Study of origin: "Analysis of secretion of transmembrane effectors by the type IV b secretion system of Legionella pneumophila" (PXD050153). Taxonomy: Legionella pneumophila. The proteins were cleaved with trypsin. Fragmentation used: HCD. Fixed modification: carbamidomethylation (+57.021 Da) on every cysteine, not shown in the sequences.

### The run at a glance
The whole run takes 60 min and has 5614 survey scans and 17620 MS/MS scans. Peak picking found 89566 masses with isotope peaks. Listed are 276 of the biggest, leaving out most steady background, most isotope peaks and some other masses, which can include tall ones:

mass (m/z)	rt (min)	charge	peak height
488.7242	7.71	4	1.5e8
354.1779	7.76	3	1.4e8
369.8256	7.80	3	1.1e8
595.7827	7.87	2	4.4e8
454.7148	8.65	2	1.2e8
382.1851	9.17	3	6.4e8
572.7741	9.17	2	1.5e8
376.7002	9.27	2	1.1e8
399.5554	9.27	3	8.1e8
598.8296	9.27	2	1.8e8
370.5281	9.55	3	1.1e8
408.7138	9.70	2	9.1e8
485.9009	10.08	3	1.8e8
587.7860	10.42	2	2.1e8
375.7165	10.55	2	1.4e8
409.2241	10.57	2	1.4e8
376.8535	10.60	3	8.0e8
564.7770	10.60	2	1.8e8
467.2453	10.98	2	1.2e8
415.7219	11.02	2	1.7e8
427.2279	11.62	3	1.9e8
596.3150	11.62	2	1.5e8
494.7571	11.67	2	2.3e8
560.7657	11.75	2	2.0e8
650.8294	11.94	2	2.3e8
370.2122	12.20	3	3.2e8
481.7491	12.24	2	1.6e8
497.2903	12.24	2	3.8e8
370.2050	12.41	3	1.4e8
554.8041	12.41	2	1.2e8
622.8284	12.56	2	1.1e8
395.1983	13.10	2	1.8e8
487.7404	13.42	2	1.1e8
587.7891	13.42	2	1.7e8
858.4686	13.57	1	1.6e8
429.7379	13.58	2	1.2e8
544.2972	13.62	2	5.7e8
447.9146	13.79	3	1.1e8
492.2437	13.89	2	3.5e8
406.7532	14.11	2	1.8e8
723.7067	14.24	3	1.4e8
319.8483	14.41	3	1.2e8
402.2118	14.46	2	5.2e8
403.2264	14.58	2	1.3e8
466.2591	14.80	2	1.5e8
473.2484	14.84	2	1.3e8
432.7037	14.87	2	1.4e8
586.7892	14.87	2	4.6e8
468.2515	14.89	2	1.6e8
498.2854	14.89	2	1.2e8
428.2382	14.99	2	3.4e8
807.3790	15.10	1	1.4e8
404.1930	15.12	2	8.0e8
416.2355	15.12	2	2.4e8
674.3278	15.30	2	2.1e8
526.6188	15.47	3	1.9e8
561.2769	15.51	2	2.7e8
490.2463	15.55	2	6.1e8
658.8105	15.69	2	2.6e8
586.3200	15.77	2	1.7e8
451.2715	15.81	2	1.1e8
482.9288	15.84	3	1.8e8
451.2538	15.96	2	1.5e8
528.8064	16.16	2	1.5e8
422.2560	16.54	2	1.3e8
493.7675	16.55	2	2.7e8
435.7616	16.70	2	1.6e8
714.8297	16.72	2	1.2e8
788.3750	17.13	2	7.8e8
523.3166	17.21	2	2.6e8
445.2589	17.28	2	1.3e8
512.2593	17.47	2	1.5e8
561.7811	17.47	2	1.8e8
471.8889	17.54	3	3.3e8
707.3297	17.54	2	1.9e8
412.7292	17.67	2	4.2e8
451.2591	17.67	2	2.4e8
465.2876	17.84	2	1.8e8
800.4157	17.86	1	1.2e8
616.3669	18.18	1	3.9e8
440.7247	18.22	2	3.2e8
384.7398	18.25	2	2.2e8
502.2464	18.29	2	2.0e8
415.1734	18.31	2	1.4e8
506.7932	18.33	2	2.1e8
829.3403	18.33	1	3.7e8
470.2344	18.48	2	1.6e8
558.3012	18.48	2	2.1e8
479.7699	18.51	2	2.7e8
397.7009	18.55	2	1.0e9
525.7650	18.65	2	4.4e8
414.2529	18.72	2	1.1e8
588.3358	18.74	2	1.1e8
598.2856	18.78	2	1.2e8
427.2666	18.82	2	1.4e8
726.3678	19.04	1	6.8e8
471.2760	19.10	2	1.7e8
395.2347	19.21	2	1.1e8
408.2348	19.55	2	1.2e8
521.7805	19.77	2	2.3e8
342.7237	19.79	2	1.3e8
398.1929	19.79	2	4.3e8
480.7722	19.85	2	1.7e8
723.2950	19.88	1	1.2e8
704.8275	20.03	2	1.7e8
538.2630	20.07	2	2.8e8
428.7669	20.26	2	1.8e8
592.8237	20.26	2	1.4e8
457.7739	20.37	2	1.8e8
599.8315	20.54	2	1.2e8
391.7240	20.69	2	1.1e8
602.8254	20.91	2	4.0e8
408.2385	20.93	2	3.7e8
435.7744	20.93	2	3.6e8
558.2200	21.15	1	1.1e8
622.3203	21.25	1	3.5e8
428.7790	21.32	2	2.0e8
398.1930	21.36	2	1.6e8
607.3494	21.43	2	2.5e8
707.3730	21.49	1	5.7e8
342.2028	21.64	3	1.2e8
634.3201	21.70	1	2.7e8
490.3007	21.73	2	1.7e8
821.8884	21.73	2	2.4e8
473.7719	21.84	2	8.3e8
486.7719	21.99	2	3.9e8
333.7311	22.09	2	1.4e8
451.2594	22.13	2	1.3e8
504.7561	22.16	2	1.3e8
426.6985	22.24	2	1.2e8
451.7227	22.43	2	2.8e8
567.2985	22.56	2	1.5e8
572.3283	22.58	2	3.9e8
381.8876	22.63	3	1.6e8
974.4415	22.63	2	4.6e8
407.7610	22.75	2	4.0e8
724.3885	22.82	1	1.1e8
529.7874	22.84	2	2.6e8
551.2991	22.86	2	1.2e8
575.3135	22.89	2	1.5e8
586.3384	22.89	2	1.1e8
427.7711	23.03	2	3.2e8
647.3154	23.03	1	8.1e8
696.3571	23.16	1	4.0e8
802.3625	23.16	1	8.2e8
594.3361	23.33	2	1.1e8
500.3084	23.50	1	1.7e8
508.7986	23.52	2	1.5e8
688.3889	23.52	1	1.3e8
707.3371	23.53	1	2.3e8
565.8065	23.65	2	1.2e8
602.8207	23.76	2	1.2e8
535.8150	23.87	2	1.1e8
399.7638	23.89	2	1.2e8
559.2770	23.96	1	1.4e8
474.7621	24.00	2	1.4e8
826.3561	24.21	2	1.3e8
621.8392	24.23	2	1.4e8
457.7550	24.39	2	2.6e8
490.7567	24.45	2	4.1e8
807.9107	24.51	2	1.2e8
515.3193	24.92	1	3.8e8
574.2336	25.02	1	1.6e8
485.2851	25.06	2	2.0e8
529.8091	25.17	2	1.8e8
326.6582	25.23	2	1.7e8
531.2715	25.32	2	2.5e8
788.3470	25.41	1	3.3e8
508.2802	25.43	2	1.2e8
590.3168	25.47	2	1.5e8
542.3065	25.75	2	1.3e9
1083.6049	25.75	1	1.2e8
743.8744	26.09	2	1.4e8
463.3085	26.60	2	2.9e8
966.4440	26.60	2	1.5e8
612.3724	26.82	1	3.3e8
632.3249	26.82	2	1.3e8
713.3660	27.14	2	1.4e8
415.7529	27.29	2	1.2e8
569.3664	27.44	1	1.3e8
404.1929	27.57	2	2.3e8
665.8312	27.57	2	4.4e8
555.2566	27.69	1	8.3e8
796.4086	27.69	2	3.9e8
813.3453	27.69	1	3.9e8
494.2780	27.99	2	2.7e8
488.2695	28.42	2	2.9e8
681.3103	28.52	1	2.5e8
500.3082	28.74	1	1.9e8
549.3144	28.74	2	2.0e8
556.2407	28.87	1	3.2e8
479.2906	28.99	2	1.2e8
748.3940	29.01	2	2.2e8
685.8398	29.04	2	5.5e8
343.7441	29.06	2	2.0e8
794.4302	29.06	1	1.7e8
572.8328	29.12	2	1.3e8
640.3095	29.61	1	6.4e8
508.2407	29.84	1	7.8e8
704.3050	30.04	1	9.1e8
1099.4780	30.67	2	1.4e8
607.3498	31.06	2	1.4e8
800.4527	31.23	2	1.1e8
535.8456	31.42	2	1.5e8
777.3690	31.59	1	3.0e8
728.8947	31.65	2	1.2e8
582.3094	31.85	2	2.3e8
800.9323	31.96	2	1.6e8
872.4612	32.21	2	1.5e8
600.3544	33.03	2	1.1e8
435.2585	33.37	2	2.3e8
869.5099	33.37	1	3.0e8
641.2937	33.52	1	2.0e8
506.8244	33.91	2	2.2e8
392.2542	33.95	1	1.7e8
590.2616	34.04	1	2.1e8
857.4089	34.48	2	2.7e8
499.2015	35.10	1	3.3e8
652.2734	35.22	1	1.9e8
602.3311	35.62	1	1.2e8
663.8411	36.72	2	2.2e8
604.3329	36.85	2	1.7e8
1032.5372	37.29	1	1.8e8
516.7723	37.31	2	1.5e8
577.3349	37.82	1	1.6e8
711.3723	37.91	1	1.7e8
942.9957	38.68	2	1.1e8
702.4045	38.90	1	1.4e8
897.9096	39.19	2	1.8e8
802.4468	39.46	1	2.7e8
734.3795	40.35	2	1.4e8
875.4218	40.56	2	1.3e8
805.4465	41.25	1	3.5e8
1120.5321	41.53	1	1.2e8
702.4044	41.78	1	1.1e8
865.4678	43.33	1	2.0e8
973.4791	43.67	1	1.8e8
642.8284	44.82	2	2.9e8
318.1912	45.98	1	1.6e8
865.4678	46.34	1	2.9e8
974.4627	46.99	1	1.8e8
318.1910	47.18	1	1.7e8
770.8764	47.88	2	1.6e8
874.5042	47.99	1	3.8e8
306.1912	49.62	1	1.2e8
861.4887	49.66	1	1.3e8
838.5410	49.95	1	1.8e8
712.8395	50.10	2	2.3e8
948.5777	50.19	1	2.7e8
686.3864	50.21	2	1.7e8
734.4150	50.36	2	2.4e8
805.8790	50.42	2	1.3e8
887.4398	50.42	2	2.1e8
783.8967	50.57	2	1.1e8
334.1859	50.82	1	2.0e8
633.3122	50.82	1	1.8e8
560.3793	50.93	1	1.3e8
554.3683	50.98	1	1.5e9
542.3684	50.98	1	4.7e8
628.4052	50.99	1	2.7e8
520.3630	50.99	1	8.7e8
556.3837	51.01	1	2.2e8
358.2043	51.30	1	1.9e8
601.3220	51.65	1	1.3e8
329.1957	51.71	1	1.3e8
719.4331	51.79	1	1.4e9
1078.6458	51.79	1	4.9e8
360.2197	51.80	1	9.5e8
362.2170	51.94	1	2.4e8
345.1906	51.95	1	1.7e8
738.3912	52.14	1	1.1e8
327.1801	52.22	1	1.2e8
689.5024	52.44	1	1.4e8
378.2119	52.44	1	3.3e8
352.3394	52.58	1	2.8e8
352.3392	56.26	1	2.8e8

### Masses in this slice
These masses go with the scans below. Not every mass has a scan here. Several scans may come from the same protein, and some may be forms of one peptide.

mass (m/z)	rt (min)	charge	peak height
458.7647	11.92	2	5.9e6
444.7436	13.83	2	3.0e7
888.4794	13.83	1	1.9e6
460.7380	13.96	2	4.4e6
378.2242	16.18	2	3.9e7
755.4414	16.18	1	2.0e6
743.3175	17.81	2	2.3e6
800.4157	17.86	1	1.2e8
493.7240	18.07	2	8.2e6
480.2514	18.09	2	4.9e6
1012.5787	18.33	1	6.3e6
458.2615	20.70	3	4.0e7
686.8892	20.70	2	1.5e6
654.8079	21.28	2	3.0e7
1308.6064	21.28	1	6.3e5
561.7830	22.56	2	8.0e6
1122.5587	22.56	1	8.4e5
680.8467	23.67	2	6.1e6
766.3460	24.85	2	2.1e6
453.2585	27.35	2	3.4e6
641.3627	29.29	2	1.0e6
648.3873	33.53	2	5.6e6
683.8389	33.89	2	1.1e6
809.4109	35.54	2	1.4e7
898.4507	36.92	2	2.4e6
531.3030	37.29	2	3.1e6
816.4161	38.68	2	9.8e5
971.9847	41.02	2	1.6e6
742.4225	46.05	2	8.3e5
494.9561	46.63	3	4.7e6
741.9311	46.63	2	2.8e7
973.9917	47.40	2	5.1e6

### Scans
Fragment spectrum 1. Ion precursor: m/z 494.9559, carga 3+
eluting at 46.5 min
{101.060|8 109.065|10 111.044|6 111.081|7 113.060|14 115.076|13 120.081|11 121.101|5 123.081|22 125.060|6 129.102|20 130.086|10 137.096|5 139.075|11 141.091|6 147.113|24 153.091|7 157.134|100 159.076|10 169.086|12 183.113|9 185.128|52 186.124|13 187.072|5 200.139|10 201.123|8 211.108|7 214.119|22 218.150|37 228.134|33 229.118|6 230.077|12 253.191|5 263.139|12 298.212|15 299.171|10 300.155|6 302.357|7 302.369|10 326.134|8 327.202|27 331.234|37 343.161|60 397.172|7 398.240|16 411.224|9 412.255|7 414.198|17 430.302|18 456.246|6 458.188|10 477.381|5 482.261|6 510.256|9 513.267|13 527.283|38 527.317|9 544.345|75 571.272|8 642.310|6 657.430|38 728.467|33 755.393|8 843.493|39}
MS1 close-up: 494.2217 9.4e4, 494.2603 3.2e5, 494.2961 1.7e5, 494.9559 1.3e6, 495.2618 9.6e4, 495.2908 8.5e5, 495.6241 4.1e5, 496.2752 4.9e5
Call: AILNDLDALNVIAK
Estimated confidence: near certain, 99%
Labelled peaks: 129.102 -> y1-H2O | 130.086 -> y1-NH3 | 147.113 -> y1 | 157.134 -> a2 | 159.076 -> int. DA-CO | 185.128 -> b2 | 186.124 -> int. NV-CO | 187.072 -> int. DA | 200.139 -> y2-H2O | 201.123 -> y2-NH3 | 214.119 -> int. NV | 218.150 -> y2 | 228.134 -> int. LN | 229.118 -> int. DL | 230.077 -> int. ND | 298.212 -> b3 | 299.171 -> int. ALN | 300.155 -> int. LDA | 327.202 -> int. LNV | 331.234 -> y3 | 343.161 -> int. LND | 398.240 -> int. ALNV | 412.255 -> b4 | 414.198 -> int. DALN | 430.302 -> y4 | 456.246 -> int. ILND | 458.188 -> int. NDLD | 510.256 -> b5-NH3 | 527.283 -> b5 | 527.317 -> y5-NH3 | 544.345 -> y5 | 657.430 -> y6 | 728.467 -> y7 | 755.393 -> b7 | 843.493 -> y8

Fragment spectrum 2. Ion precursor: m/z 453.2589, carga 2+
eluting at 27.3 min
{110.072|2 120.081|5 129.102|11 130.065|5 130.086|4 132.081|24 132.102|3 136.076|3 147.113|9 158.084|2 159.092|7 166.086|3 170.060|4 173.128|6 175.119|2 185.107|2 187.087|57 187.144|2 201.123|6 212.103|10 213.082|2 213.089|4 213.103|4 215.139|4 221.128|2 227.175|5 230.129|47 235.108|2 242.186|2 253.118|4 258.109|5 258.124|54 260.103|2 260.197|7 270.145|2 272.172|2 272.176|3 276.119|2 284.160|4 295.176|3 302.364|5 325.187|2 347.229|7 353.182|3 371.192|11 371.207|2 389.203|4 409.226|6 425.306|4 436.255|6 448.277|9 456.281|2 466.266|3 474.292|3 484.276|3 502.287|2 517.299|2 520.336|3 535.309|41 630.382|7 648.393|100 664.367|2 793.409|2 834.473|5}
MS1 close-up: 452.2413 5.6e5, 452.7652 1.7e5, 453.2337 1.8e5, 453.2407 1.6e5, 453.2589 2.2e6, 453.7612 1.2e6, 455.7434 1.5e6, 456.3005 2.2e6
Call: AWLSTSLK
Estimated confidence: near certain, 99%
Labelled peaks: 129.102 -> y1-H2O | 130.086 -> y1-NH3 | 147.113 -> y1 | 159.092 -> immonium W | 173.128 -> int. LS-CO | 201.123 -> int. LS | 230.129 -> a2 | 242.186 -> y2-H2O | 258.109 -> int. STS-H2O | 258.124 -> b2 | 260.197 -> y2 | 276.119 -> int. STS | 347.229 -> y3 | 371.207 -> b3 | 389.203 -> int. LSTS | 409.226 -> y7-NH3^2 | 448.277 -> y4 | 517.299 -> y5-H2O | 535.309 -> y5 | 630.382 -> y6-H2O | 648.393 -> y6 | 834.473 -> y7

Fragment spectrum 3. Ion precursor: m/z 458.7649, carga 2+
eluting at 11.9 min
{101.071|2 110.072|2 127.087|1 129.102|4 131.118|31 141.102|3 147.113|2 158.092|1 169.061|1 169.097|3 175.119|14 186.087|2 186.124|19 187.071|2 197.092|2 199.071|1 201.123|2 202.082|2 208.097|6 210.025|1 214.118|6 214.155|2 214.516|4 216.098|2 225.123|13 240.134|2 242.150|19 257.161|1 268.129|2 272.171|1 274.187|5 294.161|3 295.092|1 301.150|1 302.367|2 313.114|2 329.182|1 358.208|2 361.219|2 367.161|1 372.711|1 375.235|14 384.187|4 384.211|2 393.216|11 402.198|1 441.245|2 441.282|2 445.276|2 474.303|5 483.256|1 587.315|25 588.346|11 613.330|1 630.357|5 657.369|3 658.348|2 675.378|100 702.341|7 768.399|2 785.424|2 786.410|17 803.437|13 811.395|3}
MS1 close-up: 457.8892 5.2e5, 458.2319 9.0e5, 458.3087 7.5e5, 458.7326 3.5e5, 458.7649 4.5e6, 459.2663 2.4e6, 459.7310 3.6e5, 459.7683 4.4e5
Call: LQSNVTVR
Estimated confidence: near certain, 99%
Labelled peaks: 101.071 -> immonium Q | 158.092 -> y1-NH3 | 175.119 -> y1 | 186.124 -> int. NV-CO | 201.123 -> int. VT | 202.082 -> int. SN | 214.118 -> int. NV | 214.155 -> a2 | 216.098 -> int. QS | 225.123 -> b2-NH3 | 242.150 -> b2 | 257.161 -> y2-NH3 | 274.187 -> y2 | 301.150 -> int. SNV | 329.182 -> b3 | 358.208 -> y3-NH3 | 375.235 -> y3 | 393.216 -> y7-H2O^2 | 402.198 -> int. SNVT | 474.303 -> y4 | 588.346 -> y5 | 657.369 -> y6-H2O | 658.348 -> y6-NH3 | 675.378 -> y6 | 785.424 -> y7-H2O | 786.410 -> y7-NH3 | 803.437 -> y7

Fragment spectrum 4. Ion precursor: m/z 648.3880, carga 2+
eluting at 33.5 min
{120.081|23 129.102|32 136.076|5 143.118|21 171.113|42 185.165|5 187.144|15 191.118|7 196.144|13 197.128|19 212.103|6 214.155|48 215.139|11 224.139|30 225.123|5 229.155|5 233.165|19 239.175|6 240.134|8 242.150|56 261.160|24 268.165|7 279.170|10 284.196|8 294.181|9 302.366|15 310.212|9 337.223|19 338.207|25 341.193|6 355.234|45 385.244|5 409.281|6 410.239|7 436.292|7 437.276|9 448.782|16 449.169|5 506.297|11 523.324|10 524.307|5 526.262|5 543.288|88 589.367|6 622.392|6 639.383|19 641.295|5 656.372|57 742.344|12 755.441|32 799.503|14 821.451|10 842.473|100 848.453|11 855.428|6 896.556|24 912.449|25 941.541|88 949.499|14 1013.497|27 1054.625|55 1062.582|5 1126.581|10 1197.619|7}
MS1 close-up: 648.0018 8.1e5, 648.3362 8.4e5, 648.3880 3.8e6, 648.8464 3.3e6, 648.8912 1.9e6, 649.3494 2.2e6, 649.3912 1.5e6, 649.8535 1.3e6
Call: QLIVSVLPSRPS
Estimated confidence: near certain, 99%
Labelled peaks: 214.155 -> a2 | 224.139 -> b2-H2O | 225.123 -> b2-NH3 | 242.150 -> b2 | 310.212 -> int. VLP | 337.223 -> b3-H2O | 338.207 -> b3-NH3 | 341.193 -> y3-H2O | 355.234 -> b3 | 436.292 -> b4-H2O | 437.276 -> b4-NH3 | 523.324 -> b5-H2O | 524.307 -> b5-NH3 | 526.262 -> y5-NH3 | 543.288 -> y5 | 622.392 -> b6-H2O | 639.383 -> prec-H2O^2 | 656.372 -> y6 | 755.441 -> y7 | 842.473 -> y8 | 941.541 -> y9 | 1054.625 -> y10

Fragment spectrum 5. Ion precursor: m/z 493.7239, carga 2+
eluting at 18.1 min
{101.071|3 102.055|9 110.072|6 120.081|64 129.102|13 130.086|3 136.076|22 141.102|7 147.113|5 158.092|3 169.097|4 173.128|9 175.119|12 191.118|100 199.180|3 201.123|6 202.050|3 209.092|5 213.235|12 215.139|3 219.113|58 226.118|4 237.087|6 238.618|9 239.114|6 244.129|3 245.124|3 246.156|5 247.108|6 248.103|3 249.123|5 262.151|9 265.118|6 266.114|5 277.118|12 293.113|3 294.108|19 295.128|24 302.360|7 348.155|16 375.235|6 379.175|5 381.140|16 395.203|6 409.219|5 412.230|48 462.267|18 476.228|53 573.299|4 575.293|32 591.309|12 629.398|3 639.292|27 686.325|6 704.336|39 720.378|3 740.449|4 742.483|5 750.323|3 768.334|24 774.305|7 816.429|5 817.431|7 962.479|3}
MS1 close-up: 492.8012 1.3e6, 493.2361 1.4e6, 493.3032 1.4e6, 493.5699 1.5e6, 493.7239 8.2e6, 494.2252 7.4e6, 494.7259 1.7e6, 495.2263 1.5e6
Call: AFEYPGM(ox)R
Estimated confidence: near certain, 99%
Labelled peaks: 102.055 -> immonium E | 120.081 -> immonium F | 136.076 -> immonium Y | 158.092 -> y1-NH3 | 175.119 -> y1 | 191.118 -> a2 | 219.113 -> b2 | 238.618 -> y4^2 | 249.123 -> int. FE-CO | 265.118 -> int. EY-CO | 277.118 -> int. FE | 293.113 -> int. EY | 348.155 -> b3 | 379.175 -> y3 | 412.230 -> y4-CH4SO | 476.228 -> y4 | 575.293 -> y5-CH4SO | 639.292 -> y5 | 704.336 -> y6-CH4SO | 750.323 -> y6-H2O | 768.334 -> y6

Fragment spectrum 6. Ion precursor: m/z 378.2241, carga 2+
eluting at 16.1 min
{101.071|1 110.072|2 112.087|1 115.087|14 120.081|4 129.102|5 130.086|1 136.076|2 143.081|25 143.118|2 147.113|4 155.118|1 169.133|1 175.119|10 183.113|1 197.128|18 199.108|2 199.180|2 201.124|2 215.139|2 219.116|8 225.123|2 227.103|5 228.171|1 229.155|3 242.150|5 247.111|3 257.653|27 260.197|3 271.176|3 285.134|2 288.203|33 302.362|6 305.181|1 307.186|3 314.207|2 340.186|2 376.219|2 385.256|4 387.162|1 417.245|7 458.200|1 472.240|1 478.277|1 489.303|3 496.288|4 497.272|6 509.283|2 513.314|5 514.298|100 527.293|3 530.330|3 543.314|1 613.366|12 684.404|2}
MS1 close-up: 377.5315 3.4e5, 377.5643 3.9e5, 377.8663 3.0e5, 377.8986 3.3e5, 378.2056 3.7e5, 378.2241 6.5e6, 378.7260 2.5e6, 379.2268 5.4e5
Call: AAVPEIR
Estimated confidence: near certain, 99%
Labelled peaks: 112.087 -> immonium R-NH3 | 115.087 -> a2 | 143.081 -> b2 | 169.133 -> int. VP-CO | 175.119 -> y1 | 197.128 -> int. VP | 199.108 -> int. PE-CO | 227.103 -> int. PE | 242.150 -> b3 | 257.653 -> y4^2 | 271.176 -> y2-NH3 | 288.203 -> y2 | 307.186 -> y5^2 | 340.186 -> int. PEI | 417.245 -> y3 | 496.288 -> y4-H2O | 497.272 -> y4-NH3 | 514.298 -> y4 | 613.366 -> y5 | 684.404 -> y6

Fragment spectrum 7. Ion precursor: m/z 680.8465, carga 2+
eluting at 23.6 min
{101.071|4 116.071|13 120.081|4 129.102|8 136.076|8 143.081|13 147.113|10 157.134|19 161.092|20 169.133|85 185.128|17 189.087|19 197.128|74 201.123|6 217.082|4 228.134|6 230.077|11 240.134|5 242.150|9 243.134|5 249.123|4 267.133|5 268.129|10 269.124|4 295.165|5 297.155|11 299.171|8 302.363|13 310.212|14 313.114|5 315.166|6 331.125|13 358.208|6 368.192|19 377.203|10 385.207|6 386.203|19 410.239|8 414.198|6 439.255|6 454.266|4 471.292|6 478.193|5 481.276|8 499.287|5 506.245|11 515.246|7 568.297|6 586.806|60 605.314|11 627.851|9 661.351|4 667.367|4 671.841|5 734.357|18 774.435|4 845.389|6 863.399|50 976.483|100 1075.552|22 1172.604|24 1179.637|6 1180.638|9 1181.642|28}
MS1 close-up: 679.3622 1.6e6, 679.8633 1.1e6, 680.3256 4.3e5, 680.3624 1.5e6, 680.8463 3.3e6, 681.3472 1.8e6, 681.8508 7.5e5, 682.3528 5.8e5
Call: STPVIEEVETEK
Estimated confidence: near certain, 99%
Labelled peaks: 129.102 -> y1-H2O | 147.113 -> y1 | 161.092 -> a2 | 169.133 -> int. PV-CO | 189.087 -> b2 | 197.128 -> int. PV | 243.134 -> int. IE | 268.129 -> b3-H2O | 310.212 -> int. PVI | 377.203 -> y3 | 385.207 -> b4 | 439.255 -> int. PVIE | 506.245 -> y4 | 568.297 -> int. PVIEE | 586.806 -> y10^2 | 605.314 -> y5 | 667.367 -> int. PVIEEV | 671.841 -> prec-H2O^2 | 734.357 -> y6 | 845.389 -> y7-H2O | 863.399 -> y7 | 976.483 -> y8 | 1075.552 -> y9 | 1172.604 -> y10

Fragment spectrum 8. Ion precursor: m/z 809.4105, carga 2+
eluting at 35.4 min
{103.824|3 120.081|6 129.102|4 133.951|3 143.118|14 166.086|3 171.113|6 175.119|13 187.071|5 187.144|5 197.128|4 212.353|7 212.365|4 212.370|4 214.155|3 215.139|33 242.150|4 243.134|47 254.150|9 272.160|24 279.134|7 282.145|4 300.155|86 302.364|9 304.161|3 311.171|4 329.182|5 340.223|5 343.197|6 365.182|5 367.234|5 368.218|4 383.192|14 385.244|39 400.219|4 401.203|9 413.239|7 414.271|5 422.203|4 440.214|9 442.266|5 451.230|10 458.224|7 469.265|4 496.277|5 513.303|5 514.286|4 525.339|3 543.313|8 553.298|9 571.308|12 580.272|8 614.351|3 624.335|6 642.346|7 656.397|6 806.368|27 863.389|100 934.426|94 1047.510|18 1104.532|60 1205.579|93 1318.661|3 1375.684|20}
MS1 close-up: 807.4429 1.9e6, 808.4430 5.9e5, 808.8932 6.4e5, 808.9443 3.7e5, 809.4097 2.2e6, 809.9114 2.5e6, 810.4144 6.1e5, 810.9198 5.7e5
Call: IEGITGLAGPEEFER
Estimated confidence: near certain, 99%
Labelled peaks: 120.081 -> immonium F | 143.118 -> int. GI-CO | 171.113 -> int. GI | 175.119 -> y1 | 187.071 -> int. EG | 215.139 -> a2 | 242.150 -> int. GLA | 243.134 -> b2 | 272.160 -> a3 | 282.145 -> b3-H2O | 300.155 -> b3 | 304.161 -> y2 | 329.182 -> int. GITG | 343.197 -> int. TGLA | 385.244 -> a4 | 401.203 -> int. EGIT | 413.239 -> b4 | 451.230 -> y3 | 496.277 -> b5-H2O | 514.286 -> b5 | 543.313 -> a6 | 553.298 -> b6-H2O | 571.308 -> b6 | 580.272 -> y4 | 806.368 -> y6 | 863.389 -> y7 | 934.426 -> y8 | 1047.510 -> y9 | 1104.532 -> y10 | 1205.579 -> y11 | 1318.661 -> y12 | 1375.684 -> y13

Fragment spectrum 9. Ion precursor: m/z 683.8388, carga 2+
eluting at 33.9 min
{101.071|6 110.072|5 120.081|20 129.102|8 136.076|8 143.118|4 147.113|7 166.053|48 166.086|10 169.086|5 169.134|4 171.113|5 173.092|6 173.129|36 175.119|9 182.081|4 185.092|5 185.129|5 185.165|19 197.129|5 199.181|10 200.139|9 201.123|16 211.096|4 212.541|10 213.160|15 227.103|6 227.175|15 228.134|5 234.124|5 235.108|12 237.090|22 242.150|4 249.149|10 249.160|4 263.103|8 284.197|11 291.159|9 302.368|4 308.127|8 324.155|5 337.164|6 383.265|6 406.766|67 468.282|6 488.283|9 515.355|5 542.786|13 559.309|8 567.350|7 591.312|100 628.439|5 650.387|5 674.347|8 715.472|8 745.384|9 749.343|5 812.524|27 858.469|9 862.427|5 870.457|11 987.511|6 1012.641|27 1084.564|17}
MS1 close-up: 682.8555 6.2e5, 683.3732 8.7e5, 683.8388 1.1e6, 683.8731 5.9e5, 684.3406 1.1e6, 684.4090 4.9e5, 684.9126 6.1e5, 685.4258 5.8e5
Call: LVEGLANSFQAAM(ox)
Estimated confidence: toss-up, 50%
Labelled peaks: 101.071 -> immonium Q | 120.081 -> immonium F | 166.053 -> y1 | 173.092 -> y2-CH4SO | 185.165 -> a2 | 213.160 -> b2 | 237.090 -> y2 | 308.127 -> y3

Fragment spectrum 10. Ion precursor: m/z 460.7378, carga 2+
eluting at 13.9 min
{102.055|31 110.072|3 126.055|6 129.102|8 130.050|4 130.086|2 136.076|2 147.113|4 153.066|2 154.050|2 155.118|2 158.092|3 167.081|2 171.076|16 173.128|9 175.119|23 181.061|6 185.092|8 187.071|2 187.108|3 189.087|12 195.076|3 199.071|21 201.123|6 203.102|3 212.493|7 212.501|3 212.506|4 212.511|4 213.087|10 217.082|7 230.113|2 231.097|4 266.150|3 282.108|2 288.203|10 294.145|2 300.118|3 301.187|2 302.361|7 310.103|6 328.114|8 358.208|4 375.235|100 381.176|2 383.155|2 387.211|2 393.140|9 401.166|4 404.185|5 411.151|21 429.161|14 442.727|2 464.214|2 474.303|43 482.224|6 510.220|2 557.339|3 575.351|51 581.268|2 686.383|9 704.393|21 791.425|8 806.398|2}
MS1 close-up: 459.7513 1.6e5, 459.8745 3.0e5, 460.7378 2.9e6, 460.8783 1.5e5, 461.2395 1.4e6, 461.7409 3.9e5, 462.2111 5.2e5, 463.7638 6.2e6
Call: ESETVSLR
Estimated confidence: near certain, 99%
Labelled peaks: 102.055 -> a1 | 158.092 -> y1-NH3 | 173.128 -> int. TV-CO | 175.119 -> y1 | 187.108 -> int. VS | 189.087 -> a2 | 199.071 -> b2-H2O | 201.123 -> int. TV | 203.102 -> int. ET-CO | 213.087 -> int. ET-H2O | 217.082 -> b2 | 231.097 -> int. ET | 288.203 -> y2 | 328.114 -> b3-H2O | 358.208 -> y3-NH3 | 375.235 -> y3 | 387.211 -> y7-H2O^2 | 429.161 -> b4-H2O | 474.303 -> y4 | 557.339 -> y5-H2O | 575.351 -> y5 | 686.383 -> y6-H2O | 704.393 -> y6 | 791.425 -> y7

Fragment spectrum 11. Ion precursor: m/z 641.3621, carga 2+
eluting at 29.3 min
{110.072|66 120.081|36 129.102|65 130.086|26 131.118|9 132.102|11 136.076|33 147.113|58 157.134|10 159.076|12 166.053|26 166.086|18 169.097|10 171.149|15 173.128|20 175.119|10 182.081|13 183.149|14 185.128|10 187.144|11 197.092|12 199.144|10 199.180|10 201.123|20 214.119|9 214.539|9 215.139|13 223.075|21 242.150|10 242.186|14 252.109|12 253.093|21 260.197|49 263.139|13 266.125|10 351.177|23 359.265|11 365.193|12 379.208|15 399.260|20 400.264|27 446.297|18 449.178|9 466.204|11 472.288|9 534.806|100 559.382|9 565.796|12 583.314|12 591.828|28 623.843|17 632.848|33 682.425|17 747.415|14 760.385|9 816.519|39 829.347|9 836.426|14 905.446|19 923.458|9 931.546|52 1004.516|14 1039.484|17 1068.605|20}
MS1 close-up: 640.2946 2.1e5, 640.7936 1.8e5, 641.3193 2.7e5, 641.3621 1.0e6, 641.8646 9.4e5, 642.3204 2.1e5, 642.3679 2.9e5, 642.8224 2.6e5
Call: VNHDGSLLSVLK
Estimated confidence: near certain, 99%
Labelled peaks: 110.072 -> immonium H | 129.102 -> y1-H2O | 130.086 -> y1-NH3 | 147.113 -> y1 | 173.128 -> int. SL-CO | 197.092 -> b2-NH3 | 201.123 -> int. SL | 214.119 -> b2 | 242.186 -> y2-H2O | 252.109 -> int. NH | 253.093 -> int. HD | 260.197 -> y2 | 351.177 -> b3 | 359.265 -> y3 | 446.297 -> y4 | 449.178 -> b4-NH3 | 466.204 -> b4 | 534.806 -> y10^2 | 559.382 -> y5 | 583.314 -> y11-NH3^2 | 591.828 -> y11^2 | 632.848 -> prec-NH3^2 | 816.519 -> y8 | 836.426 -> b8 | 905.446 -> b9-H2O | 923.458 -> b9 | 931.546 -> y9 | 1004.516 -> b10-H2O | 1068.605 -> y10

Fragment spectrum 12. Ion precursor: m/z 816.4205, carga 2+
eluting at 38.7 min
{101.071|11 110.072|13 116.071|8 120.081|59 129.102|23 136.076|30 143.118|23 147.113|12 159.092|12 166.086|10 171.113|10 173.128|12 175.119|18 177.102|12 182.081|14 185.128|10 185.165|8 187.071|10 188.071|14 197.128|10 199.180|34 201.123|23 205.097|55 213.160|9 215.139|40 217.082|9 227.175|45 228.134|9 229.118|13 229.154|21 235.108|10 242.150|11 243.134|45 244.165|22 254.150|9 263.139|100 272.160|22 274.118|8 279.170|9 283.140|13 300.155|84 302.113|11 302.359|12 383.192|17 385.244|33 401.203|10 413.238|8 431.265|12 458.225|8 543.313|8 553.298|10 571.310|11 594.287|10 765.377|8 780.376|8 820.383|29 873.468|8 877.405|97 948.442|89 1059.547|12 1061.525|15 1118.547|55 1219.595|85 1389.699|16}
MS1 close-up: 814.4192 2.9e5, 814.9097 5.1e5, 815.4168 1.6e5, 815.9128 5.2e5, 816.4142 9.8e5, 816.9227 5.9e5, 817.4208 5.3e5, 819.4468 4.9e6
Call: IEGITGLAGPEE(me)FER
Estimated confidence: toss-up, 45%
Close rivals: IEGITGLAGPEEFE(me)R [toss-up, 45%]
Labelled peaks (first sequence): 120.081 -> immonium F | 143.118 -> int. GI-CO | 171.113 -> int. GI | 175.119 -> y1 | 185.128 -> int. LA | 187.071 -> int. EG | 215.139 -> a2 | 242.150 -> int. GLA | 243.134 -> b2 | 272.160 -> a3 | 300.155 -> b3 | 385.244 -> a4 | 401.203 -> int. EGIT | 413.238 -> b4 | 543.313 -> a6 | 553.298 -> b6-H2O | 571.310 -> b6 | 594.287 -> y4 | 820.383 -> y6 | 877.405 -> y7 | 948.442 -> y8 | 1061.525 -> y9 | 1118.547 -> y10 | 1219.595 -> y11 | 1389.699 -> y13

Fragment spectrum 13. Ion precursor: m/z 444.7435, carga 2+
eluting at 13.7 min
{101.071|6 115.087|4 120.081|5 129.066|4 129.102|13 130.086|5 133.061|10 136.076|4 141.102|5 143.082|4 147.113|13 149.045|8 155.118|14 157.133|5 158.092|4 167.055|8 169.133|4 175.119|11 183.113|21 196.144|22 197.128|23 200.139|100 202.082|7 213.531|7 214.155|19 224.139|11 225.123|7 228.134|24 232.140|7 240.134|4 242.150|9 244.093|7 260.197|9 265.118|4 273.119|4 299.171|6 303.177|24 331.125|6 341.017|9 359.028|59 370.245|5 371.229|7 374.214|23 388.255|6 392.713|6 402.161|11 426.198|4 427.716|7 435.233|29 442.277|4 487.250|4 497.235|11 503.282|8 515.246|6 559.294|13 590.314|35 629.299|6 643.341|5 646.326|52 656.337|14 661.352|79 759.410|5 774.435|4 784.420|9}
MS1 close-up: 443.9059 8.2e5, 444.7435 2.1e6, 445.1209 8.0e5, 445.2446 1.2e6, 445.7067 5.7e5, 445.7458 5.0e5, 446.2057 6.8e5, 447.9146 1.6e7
Call: NLASDQLK
Estimated confidence: near certain, 99%
Labelled peaks: 101.071 -> immonium Q | 129.102 -> y1-H2O | 130.086 -> y1-NH3 | 147.113 -> y1 | 200.139 -> a2 | 228.134 -> b2 | 260.197 -> y2 | 299.171 -> b3 | 331.125 -> int. SDQ | 370.245 -> y3-H2O | 371.229 -> y3-NH3 | 388.255 -> y3 | 402.161 -> int. ASDQ | 503.282 -> y4 | 590.314 -> y5 | 643.341 -> y6-H2O | 661.352 -> y6 | 774.435 -> y7

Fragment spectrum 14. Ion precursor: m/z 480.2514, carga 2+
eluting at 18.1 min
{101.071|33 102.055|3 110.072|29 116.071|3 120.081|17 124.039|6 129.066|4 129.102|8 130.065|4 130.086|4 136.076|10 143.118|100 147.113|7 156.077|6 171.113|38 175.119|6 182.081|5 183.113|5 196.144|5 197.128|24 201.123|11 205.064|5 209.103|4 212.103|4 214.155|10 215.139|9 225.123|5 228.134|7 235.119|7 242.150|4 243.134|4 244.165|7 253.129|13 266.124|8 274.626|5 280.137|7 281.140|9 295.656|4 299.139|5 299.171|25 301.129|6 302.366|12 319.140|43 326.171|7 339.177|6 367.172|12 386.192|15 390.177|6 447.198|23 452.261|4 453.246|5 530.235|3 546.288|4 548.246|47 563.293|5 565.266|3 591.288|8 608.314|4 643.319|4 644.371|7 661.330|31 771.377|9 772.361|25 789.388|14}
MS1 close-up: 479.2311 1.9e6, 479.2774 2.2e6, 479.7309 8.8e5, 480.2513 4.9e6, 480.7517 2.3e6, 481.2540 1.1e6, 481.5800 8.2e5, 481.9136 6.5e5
Call: AVQITGAHY
Estimated confidence: near certain, 99%
Labelled peaks: 101.071 -> immonium Q | 110.072 -> immonium H | 129.066 -> int. GA | 136.076 -> immonium Y | 143.118 -> a2 | 171.113 -> b2 | 182.081 -> y1 | 197.128 -> int. IT-H2O | 209.103 -> int. AH | 214.155 -> int. QI-CO | 215.139 -> int. IT | 228.134 -> int. VQ | 242.150 -> int. QI | 266.124 -> int. GAH | 274.626 -> y5^2 | 299.171 -> b3 | 301.129 -> y2-H2O | 319.140 -> y2 | 367.172 -> int. TGAH | 386.192 -> y7-H2O^2 | 390.177 -> y3 | 447.198 -> y4 | 530.235 -> y5-H2O | 548.246 -> y5 | 643.319 -> y6-H2O | 661.330 -> y6 | 771.377 -> y7-H2O | 772.361 -> y7-NH3 | 789.388 -> y7

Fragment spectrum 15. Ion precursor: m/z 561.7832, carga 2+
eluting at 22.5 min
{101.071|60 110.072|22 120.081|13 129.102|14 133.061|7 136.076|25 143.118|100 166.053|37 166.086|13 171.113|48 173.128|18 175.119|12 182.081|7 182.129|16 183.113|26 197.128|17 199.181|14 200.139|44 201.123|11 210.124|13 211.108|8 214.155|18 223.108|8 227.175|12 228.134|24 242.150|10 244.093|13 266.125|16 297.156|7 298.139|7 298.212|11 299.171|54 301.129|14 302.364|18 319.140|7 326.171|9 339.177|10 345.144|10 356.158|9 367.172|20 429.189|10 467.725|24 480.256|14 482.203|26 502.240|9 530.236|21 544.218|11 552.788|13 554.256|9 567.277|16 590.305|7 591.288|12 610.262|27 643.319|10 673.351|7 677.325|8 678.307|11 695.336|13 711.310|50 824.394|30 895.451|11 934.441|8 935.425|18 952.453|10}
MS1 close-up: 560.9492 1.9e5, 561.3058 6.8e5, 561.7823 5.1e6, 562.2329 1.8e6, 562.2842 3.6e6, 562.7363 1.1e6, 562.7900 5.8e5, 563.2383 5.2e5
Relative to scan 14, the neutral mass is about 163.06 Da heavier. Recurring here: that scan's b2, b3 and y1. Moved by the same mass, divided by the ion's charge: scan 14's y2 to 482.203 (y3 here), y4 to 610.262 (y5 here), y5 to 711.310 (y6 here), y5^2 to 356.158 (y6^2 here), y6 to 824.394 (y7 here).
Call: AVQITGAHYY
Estimated confidence: near certain, 99%
Labelled peaks: 101.071 -> immonium Q | 110.072 -> immonium H | 136.076 -> immonium Y | 143.118 -> a2 | 171.113 -> b2 | 182.081 -> y1 | 200.139 -> int. VQ-CO | 214.155 -> int. QI-CO | 228.134 -> int. VQ | 242.150 -> int. QI | 266.125 -> int. GAH | 299.171 -> b3 | 301.129 -> int. HY | 345.144 -> y2 | 356.158 -> y6^2 | 367.172 -> int. TGAH | 429.189 -> int. GAHY | 467.725 -> y8-H2O^2 | 482.203 -> y3 | 610.262 -> y5 | 711.310 -> y6 | 824.394 -> y7 | 934.441 -> y8-H2O | 935.425 -> y8-NH3 | 952.453 -> y8

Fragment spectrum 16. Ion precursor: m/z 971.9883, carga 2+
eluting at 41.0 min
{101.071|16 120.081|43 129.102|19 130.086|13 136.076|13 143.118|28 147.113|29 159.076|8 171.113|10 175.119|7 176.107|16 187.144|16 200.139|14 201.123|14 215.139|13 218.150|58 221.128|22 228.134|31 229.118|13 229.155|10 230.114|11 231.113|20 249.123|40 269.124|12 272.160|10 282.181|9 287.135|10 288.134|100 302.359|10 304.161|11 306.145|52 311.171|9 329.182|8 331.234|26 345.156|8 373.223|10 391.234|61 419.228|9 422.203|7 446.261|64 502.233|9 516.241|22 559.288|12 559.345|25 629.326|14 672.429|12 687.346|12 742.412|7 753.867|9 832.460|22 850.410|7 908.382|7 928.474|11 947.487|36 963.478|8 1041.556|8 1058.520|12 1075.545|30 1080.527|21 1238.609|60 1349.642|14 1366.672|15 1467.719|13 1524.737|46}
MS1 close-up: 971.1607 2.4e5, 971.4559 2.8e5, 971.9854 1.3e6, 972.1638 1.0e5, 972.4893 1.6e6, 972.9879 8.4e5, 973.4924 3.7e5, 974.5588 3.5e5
Call: FTGIGTQYQDCLIDIAK
Estimated confidence: near certain, 99%
Labelled peaks: 101.071 -> immonium Q | 120.081 -> immonium F | 129.102 -> y1-H2O | 130.086 -> y1-NH3 | 136.076 -> immonium Y | 143.118 -> int. GI-CO | 147.113 -> y1 | 159.076 -> int. TG | 171.113 -> int. GI | 200.139 -> y2-H2O | 201.123 -> y2-NH3 | 218.150 -> y2 | 221.128 -> a2 | 228.134 -> int. GIG | 229.118 -> int. ID | 230.114 -> int. TQ | 231.113 -> b2-H2O | 249.123 -> b2 | 269.124 -> int. GTQ-H2O | 272.160 -> int. TGI | 287.135 -> int. GTQ | 288.134 -> b3-H2O | 306.145 -> b3 | 329.182 -> int. TGIG | 331.234 -> y3 | 391.234 -> a4 | 419.228 -> b4 | 446.261 -> y4 | 502.233 -> int. DCLI | 559.288 -> b6-H2O | 559.345 -> y5 | 672.429 -> y6 | 687.346 -> b7-H2O | 753.867 -> y13-H2O^2 | 832.460 -> y7 | 850.410 -> b8-H2O | 947.487 -> y8 | 963.478 -> prec-NH3^2 | 1058.520 -> y9-NH3 | 1075.545 -> y9 | 1238.609 -> y10 | 1349.642 -> y11-NH3 | 1366.672 -> y11 | 1467.719 -> y12 | 1524.737 -> y13

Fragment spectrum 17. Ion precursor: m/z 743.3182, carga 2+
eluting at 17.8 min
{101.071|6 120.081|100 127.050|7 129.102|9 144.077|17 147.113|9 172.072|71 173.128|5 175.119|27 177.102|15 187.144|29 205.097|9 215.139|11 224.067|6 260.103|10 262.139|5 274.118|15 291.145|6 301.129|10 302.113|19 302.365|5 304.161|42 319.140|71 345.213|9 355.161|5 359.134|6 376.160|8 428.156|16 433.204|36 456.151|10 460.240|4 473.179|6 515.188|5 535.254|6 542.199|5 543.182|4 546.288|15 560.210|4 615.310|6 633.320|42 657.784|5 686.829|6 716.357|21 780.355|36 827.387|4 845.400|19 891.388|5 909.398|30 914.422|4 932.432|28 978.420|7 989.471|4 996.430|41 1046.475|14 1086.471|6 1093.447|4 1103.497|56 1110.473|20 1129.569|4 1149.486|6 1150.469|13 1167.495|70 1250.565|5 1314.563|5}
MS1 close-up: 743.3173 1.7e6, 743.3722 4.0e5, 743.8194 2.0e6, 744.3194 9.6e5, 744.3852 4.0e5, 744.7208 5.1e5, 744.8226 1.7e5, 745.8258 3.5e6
Call: NGFGNSEM(ox)SLEER
Estimated confidence: near certain, 99%
Labelled peaks: 120.081 -> immonium F | 144.077 -> a2 | 172.072 -> b2 | 175.119 -> y1 | 177.102 -> int. GF-CO | 205.097 -> int. GF | 291.145 -> a3 | 301.129 -> b3-H2O | 302.113 -> b3-NH3 | 304.161 -> y2 | 319.140 -> b3 | 359.134 -> b4-NH3 | 376.160 -> b4 | 433.204 -> y3 | 473.179 -> b5-NH3 | 546.288 -> y4 | 560.210 -> b6-NH3 | 615.310 -> y5-H2O | 633.320 -> y5 | 657.784 -> y11^2 | 716.357 -> y6-CH4SO | 780.355 -> y6 | 845.400 -> y7-CH4SO | 891.388 -> y7-H2O | 909.398 -> y7 | 932.432 -> y8-CH4SO | 978.420 -> y8-H2O | 996.430 -> y8 | 1046.475 -> y9-CH4SO | 1093.447 -> y9-NH3 | 1103.497 -> y10-CH4SO | 1110.473 -> y9 | 1149.486 -> y10-H2O | 1150.469 -> y10-NH3 | 1167.495 -> y10 | 1250.565 -> y11-CH4SO | 1314.563 -> y11

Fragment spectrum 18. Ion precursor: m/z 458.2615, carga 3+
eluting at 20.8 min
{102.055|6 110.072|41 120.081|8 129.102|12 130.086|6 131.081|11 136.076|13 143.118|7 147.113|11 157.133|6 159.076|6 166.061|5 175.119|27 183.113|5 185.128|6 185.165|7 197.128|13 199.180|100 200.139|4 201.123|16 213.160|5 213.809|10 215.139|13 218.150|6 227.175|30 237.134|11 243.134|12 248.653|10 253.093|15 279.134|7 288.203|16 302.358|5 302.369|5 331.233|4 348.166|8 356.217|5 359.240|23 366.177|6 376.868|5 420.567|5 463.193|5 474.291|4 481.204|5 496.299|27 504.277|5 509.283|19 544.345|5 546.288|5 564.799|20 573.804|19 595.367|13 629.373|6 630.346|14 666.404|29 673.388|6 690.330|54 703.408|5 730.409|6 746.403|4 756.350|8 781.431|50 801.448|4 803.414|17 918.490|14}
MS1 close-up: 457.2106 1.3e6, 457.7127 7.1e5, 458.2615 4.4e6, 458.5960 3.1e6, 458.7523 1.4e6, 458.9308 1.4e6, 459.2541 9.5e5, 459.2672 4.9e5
Call: LLEVHDAVHAIR
Estimated confidence: near certain, 99%
Labelled peaks: 102.055 -> immonium E | 110.072 -> immonium H | 157.133 -> int. AI-CO | 175.119 -> y1 | 185.128 -> int. AI | 199.180 -> a2 | 215.139 -> int. LE-CO | 227.175 -> b2 | 237.134 -> int. VH | 243.134 -> int. LE | 248.653 -> y4^2 | 253.093 -> int. HD | 288.203 -> y2 | 348.166 -> int. EVH-H2O | 356.217 -> b3 | 359.240 -> y3 | 366.177 -> int. EVH | 420.567 -> y11^3 | 481.204 -> int. EVHD | 496.299 -> y4 | 509.283 -> y9^2 | 564.799 -> y10-H2O^2 | 573.804 -> y10^2 | 595.367 -> y5 | 630.346 -> y11^2 | 666.404 -> y6 | 781.431 -> y7 | 918.490 -> y8

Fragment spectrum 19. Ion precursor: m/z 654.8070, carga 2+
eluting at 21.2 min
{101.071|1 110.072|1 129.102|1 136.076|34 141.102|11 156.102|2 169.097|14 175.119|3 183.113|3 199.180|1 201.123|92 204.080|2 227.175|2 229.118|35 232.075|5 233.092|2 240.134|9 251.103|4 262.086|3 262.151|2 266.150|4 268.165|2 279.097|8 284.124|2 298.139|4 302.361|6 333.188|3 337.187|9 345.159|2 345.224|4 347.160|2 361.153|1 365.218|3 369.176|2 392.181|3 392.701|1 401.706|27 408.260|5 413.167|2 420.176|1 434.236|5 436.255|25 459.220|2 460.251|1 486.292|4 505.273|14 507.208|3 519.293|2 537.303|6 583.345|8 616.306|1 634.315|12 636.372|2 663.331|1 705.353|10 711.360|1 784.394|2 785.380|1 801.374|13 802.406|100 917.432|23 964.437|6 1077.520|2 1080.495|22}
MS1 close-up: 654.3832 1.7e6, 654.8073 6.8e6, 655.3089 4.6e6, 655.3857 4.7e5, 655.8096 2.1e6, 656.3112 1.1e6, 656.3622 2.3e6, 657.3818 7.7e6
Call: DIYDPAEATASR
Estimated confidence: near certain, 99%
Labelled peaks: 136.076 -> immonium Y | 141.102 -> int. PA-CO | 169.097 -> int. PA | 175.119 -> y1 | 201.123 -> a2 | 229.118 -> b2 | 251.103 -> int. YD-CO | 262.151 -> y2 | 279.097 -> int. YD | 284.124 -> int. DPA | 298.139 -> int. PAE | 333.188 -> y3 | 369.176 -> int. PAEA | 392.181 -> b3 | 392.701 -> y8-H2O^2 | 401.706 -> y8^2 | 413.167 -> int. DPAE | 434.236 -> y4 | 459.220 -> y9^2 | 505.273 -> y5 | 507.208 -> b4 | 616.306 -> y6-H2O | 634.315 -> y6 | 705.353 -> y7 | 784.394 -> y8-H2O | 785.380 -> y8-NH3 | 802.406 -> y8 | 917.432 -> y9 | 1080.495 -> y10

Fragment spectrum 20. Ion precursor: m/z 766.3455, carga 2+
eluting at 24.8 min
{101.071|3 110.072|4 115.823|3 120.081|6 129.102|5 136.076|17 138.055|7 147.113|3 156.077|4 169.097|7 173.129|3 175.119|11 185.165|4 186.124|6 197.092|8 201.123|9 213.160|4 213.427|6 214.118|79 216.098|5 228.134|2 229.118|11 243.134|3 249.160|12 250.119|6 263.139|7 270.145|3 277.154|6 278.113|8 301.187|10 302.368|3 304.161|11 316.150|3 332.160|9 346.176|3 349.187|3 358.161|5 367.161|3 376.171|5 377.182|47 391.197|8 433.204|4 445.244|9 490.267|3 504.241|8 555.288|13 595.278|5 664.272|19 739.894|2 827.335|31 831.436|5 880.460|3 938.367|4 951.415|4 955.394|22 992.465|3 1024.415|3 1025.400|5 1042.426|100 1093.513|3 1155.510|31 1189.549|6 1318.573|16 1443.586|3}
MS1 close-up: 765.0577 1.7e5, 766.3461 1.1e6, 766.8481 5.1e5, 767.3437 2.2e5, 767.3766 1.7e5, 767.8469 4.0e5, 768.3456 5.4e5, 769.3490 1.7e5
Call: VNYLSQYCAEER
Estimated confidence: near certain, 99%
Labelled peaks: 101.071 -> immonium Q | 136.076 -> immonium Y | 173.129 -> int. LS-CO | 175.119 -> y1 | 186.124 -> a2 | 197.092 -> b2-NH3 | 201.123 -> int. LS | 214.118 -> b2 | 216.098 -> int. SQ | 249.160 -> int. YL-CO | 250.119 -> int. NY-CO | 277.154 -> int. YL | 278.113 -> int. NY | 304.161 -> y2 | 349.187 -> a3 | 377.182 -> b3 | 391.197 -> int. NYL | 433.204 -> y3 | 490.267 -> b4 | 504.241 -> y4 | 664.272 -> y5 | 827.335 -> y6 | 938.367 -> y7-NH3 | 955.394 -> y7 | 1024.415 -> y8-H2O | 1025.400 -> y8-NH3 | 1042.426 -> y8 | 1155.510 -> y9 | 1318.573 -> y10

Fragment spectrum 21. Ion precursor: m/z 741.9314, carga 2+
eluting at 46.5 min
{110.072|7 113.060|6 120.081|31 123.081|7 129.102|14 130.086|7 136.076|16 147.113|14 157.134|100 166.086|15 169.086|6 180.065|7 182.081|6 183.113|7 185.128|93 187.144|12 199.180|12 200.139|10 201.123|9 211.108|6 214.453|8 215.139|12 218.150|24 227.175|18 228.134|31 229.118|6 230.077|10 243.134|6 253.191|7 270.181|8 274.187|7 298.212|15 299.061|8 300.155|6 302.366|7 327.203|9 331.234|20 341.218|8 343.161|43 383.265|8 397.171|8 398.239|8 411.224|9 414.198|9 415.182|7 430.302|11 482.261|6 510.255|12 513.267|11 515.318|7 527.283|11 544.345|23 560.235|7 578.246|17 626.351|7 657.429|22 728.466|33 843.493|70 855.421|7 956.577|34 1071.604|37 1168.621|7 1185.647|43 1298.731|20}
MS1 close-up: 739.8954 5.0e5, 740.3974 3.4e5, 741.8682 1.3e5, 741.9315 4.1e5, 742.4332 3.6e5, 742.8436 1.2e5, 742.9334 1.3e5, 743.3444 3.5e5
Same neutral mass as scan 1, at another charge and at about the same time. Recurring here: that scan's y1, y2, y3, y4, y5, y6, y7 and y8.
Call: AILNDLDALNVIAK
Estimated confidence: near certain, 99%
Labelled peaks: 129.102 -> y1-H2O | 130.086 -> y1-NH3 | 147.113 -> y1 | 157.134 -> a2 | 185.128 -> b2 | 199.180 -> int. IL-CO | 200.139 -> y2-H2O | 201.123 -> y2-NH3 | 218.150 -> y2 | 227.175 -> int. IL | 228.134 -> int. LN | 229.118 -> int. DL | 230.077 -> int. ND | 298.212 -> b3 | 300.155 -> int. LDA | 327.203 -> int. LNV | 331.234 -> y3 | 341.218 -> int. ILN | 343.161 -> int. LND | 398.239 -> int. ALNV | 414.198 -> int. DALN | 415.182 -> int. DLDA | 430.302 -> y4 | 510.255 -> b5-NH3 | 527.283 -> b5 | 544.345 -> y5 | 657.429 -> y6 | 728.466 -> y7 | 843.493 -> y8 | 956.577 -> y9 | 1071.604 -> y10 | 1168.621 -> y11-NH3 | 1185.647 -> y11 | 1298.731 -> y12

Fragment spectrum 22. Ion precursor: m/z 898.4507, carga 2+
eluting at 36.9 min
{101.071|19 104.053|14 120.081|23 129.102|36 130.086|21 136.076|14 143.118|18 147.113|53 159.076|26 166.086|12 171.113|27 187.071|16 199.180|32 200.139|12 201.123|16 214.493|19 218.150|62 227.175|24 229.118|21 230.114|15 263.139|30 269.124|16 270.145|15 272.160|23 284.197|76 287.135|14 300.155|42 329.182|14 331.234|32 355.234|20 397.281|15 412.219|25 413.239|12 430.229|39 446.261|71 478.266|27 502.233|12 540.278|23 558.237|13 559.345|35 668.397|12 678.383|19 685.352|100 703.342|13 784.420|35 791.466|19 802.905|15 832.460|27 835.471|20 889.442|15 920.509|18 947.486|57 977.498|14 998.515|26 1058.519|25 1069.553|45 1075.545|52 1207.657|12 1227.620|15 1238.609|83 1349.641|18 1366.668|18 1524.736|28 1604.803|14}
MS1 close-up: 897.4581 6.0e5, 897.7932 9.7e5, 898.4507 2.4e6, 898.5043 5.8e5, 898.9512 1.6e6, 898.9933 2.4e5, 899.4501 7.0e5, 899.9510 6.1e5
Against scan 16, this peptide measures about 147.08 Da lighter. Recurring here: that scan's y4, y5, y7, y8, y9, y10, y11 and y13. Moved by the same mass: scan 16's b4 to 272.160 (b3 here).
Call: TGIGTQYQDCLIDIAK
Estimated confidence: near certain, 99%
Labelled peaks: 101.071 -> immonium Q | 129.102 -> y1-H2O | 130.086 -> y1-NH3 | 136.076 -> immonium Y | 143.118 -> int. GI-CO | 147.113 -> y1 | 159.076 -> b2 | 171.113 -> int. GI | 199.180 -> int. LI-CO | 200.139 -> y2-H2O | 201.123 -> y2-NH3 | 218.150 -> y2 | 227.175 -> int. LI | 229.118 -> int. ID | 230.114 -> int. TQ | 269.124 -> int. GTQ-H2O | 272.160 -> b3 | 287.135 -> int. GTQ | 300.155 -> int. DIA | 329.182 -> b4 | 331.234 -> y3 | 412.219 -> b5-H2O | 413.239 -> int. IDIA | 430.229 -> b5 | 446.261 -> y4 | 502.233 -> int. DCLI | 540.278 -> b6-H2O | 559.345 -> y5 | 703.342 -> b7-H2O | 832.460 -> y7 | 889.442 -> prec-H2O^2 | 947.486 -> y8 | 1058.519 -> y9-NH3 | 1075.545 -> y9 | 1238.609 -> y10 | 1349.641 -> y11-NH3 | 1366.668 -> y11 | 1524.736 -> y13

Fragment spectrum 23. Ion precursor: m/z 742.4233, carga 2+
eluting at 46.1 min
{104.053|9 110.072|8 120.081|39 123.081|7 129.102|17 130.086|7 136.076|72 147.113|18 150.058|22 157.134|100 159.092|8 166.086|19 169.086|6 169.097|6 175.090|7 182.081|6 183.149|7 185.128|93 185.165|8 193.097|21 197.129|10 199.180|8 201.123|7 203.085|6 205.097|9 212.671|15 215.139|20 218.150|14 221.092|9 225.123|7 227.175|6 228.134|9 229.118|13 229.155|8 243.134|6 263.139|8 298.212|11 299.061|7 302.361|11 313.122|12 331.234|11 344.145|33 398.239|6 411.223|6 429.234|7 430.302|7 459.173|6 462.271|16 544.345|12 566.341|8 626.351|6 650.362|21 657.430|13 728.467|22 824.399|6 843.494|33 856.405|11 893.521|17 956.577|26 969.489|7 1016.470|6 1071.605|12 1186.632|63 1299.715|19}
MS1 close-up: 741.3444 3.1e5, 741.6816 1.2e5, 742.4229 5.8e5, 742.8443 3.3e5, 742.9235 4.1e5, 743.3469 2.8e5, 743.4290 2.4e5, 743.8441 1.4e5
Compared with scan 21, this peptide measures about 0.98 Da heavier. The peaks in common include that scan's y3, y4, y5, y6, y7, y8, y9 and y10. Shifted by that mass: scan 21's y11 to 1186.632, y12 to 1299.715.
Call: AILN(deam)DLDALNVIAK
Estimated confidence: near certain, 99%
Labelled peaks: 129.102 -> y1-H2O | 130.086 -> y1-NH3 | 147.113 -> y1 | 157.134 -> a2 | 185.128 -> b2 | 199.180 -> int. IL-CO | 201.123 -> y2-NH3 | 218.150 -> y2 | 227.175 -> int. IL | 228.134 -> int. LN | 229.118 -> int. LN(deam) | 298.212 -> b3 | 331.234 -> y3 | 344.145 -> int. LN(deam)D | 398.239 -> int. ALNV | 430.302 -> y4 | 459.173 -> int. N(deam)DLD | 544.345 -> y5 | 650.362 -> y12^2 | 657.430 -> y6 | 728.467 -> y7 | 843.494 -> y8 | 956.577 -> y9 | 1071.605 -> y10 | 1186.632 -> y11 | 1299.715 -> y12

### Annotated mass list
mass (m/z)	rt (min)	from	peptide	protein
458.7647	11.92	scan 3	LQSNVTVR	sdbC
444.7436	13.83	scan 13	NLASDQLK	dotO
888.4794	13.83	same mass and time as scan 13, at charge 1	NLASDQLK	dotO
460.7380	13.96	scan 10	ESETVSLR	sdbC
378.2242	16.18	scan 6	AAVPEIR	dotO
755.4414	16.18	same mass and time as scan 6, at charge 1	AAVPEIR	dotO
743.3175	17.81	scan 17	NGFGNSEM(ox)SLEER	sdbC
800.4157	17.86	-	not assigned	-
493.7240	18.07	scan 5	AFEYPGM(ox)R	sdbC
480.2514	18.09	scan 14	AVQITGAHY	sdbC
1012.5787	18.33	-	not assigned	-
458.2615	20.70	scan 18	LLEVHDAVHAIR	dotO
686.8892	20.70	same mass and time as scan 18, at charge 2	LLEVHDAVHAIR	dotO
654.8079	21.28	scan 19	DIYDPAEATASR	dotO
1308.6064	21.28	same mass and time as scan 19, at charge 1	DIYDPAEATASR	dotO
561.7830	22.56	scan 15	AVQITGAHYY	sdbC
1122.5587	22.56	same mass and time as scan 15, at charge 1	AVQITGAHYY	sdbC
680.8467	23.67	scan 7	STPVIEEVETEK	sdbC
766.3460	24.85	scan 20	VNYLSQYCAEER	dotO
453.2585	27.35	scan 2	AWLSTSLK	dotO
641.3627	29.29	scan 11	VNHDGSLLSVLK	dotO
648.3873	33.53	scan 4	QLIVSVLPSRPS	sdbC
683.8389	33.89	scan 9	LVEGLANSFQAAM(ox) (only a guess)	dotO, if the peptide is right
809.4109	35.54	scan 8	IEGITGLAGPEEFER	dotO
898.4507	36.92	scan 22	TGIGTQYQDCLIDIAK	sdbC
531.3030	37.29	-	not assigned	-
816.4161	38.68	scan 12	IEGITGLAGPEE(me)FER (site uncertain)	dotO
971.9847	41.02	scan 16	FTGIGTQYQDCLIDIAK	sdbC
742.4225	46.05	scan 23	AILN(deam)DLDALNVIAK	dotO
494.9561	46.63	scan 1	AILNDLDALNVIAK	dotO
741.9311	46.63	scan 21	AILNDLDALNVIAK	dotO
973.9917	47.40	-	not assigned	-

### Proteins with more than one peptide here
- Scans 1, 2, 6, 8, 11, 12, 13, 18, 19, 20, 21 and 23: 9 peptides of DotO (dotO, O54567). These scans cover residues 17-24, 43-69, 106-117, 130-141, 152-159, 185-191 and 200-225 of its 1009 residues. Scan 9 may belong here too.
- Scans 3, 4, 5, 7, 10, 14, 15, 16, 17 and 22: 10 peptides of SdbC (sdbC, Q6RCR5). These scans cover residues 30-42, 115-149, 203-210, 387-406 and 414-425 of its 434 residues.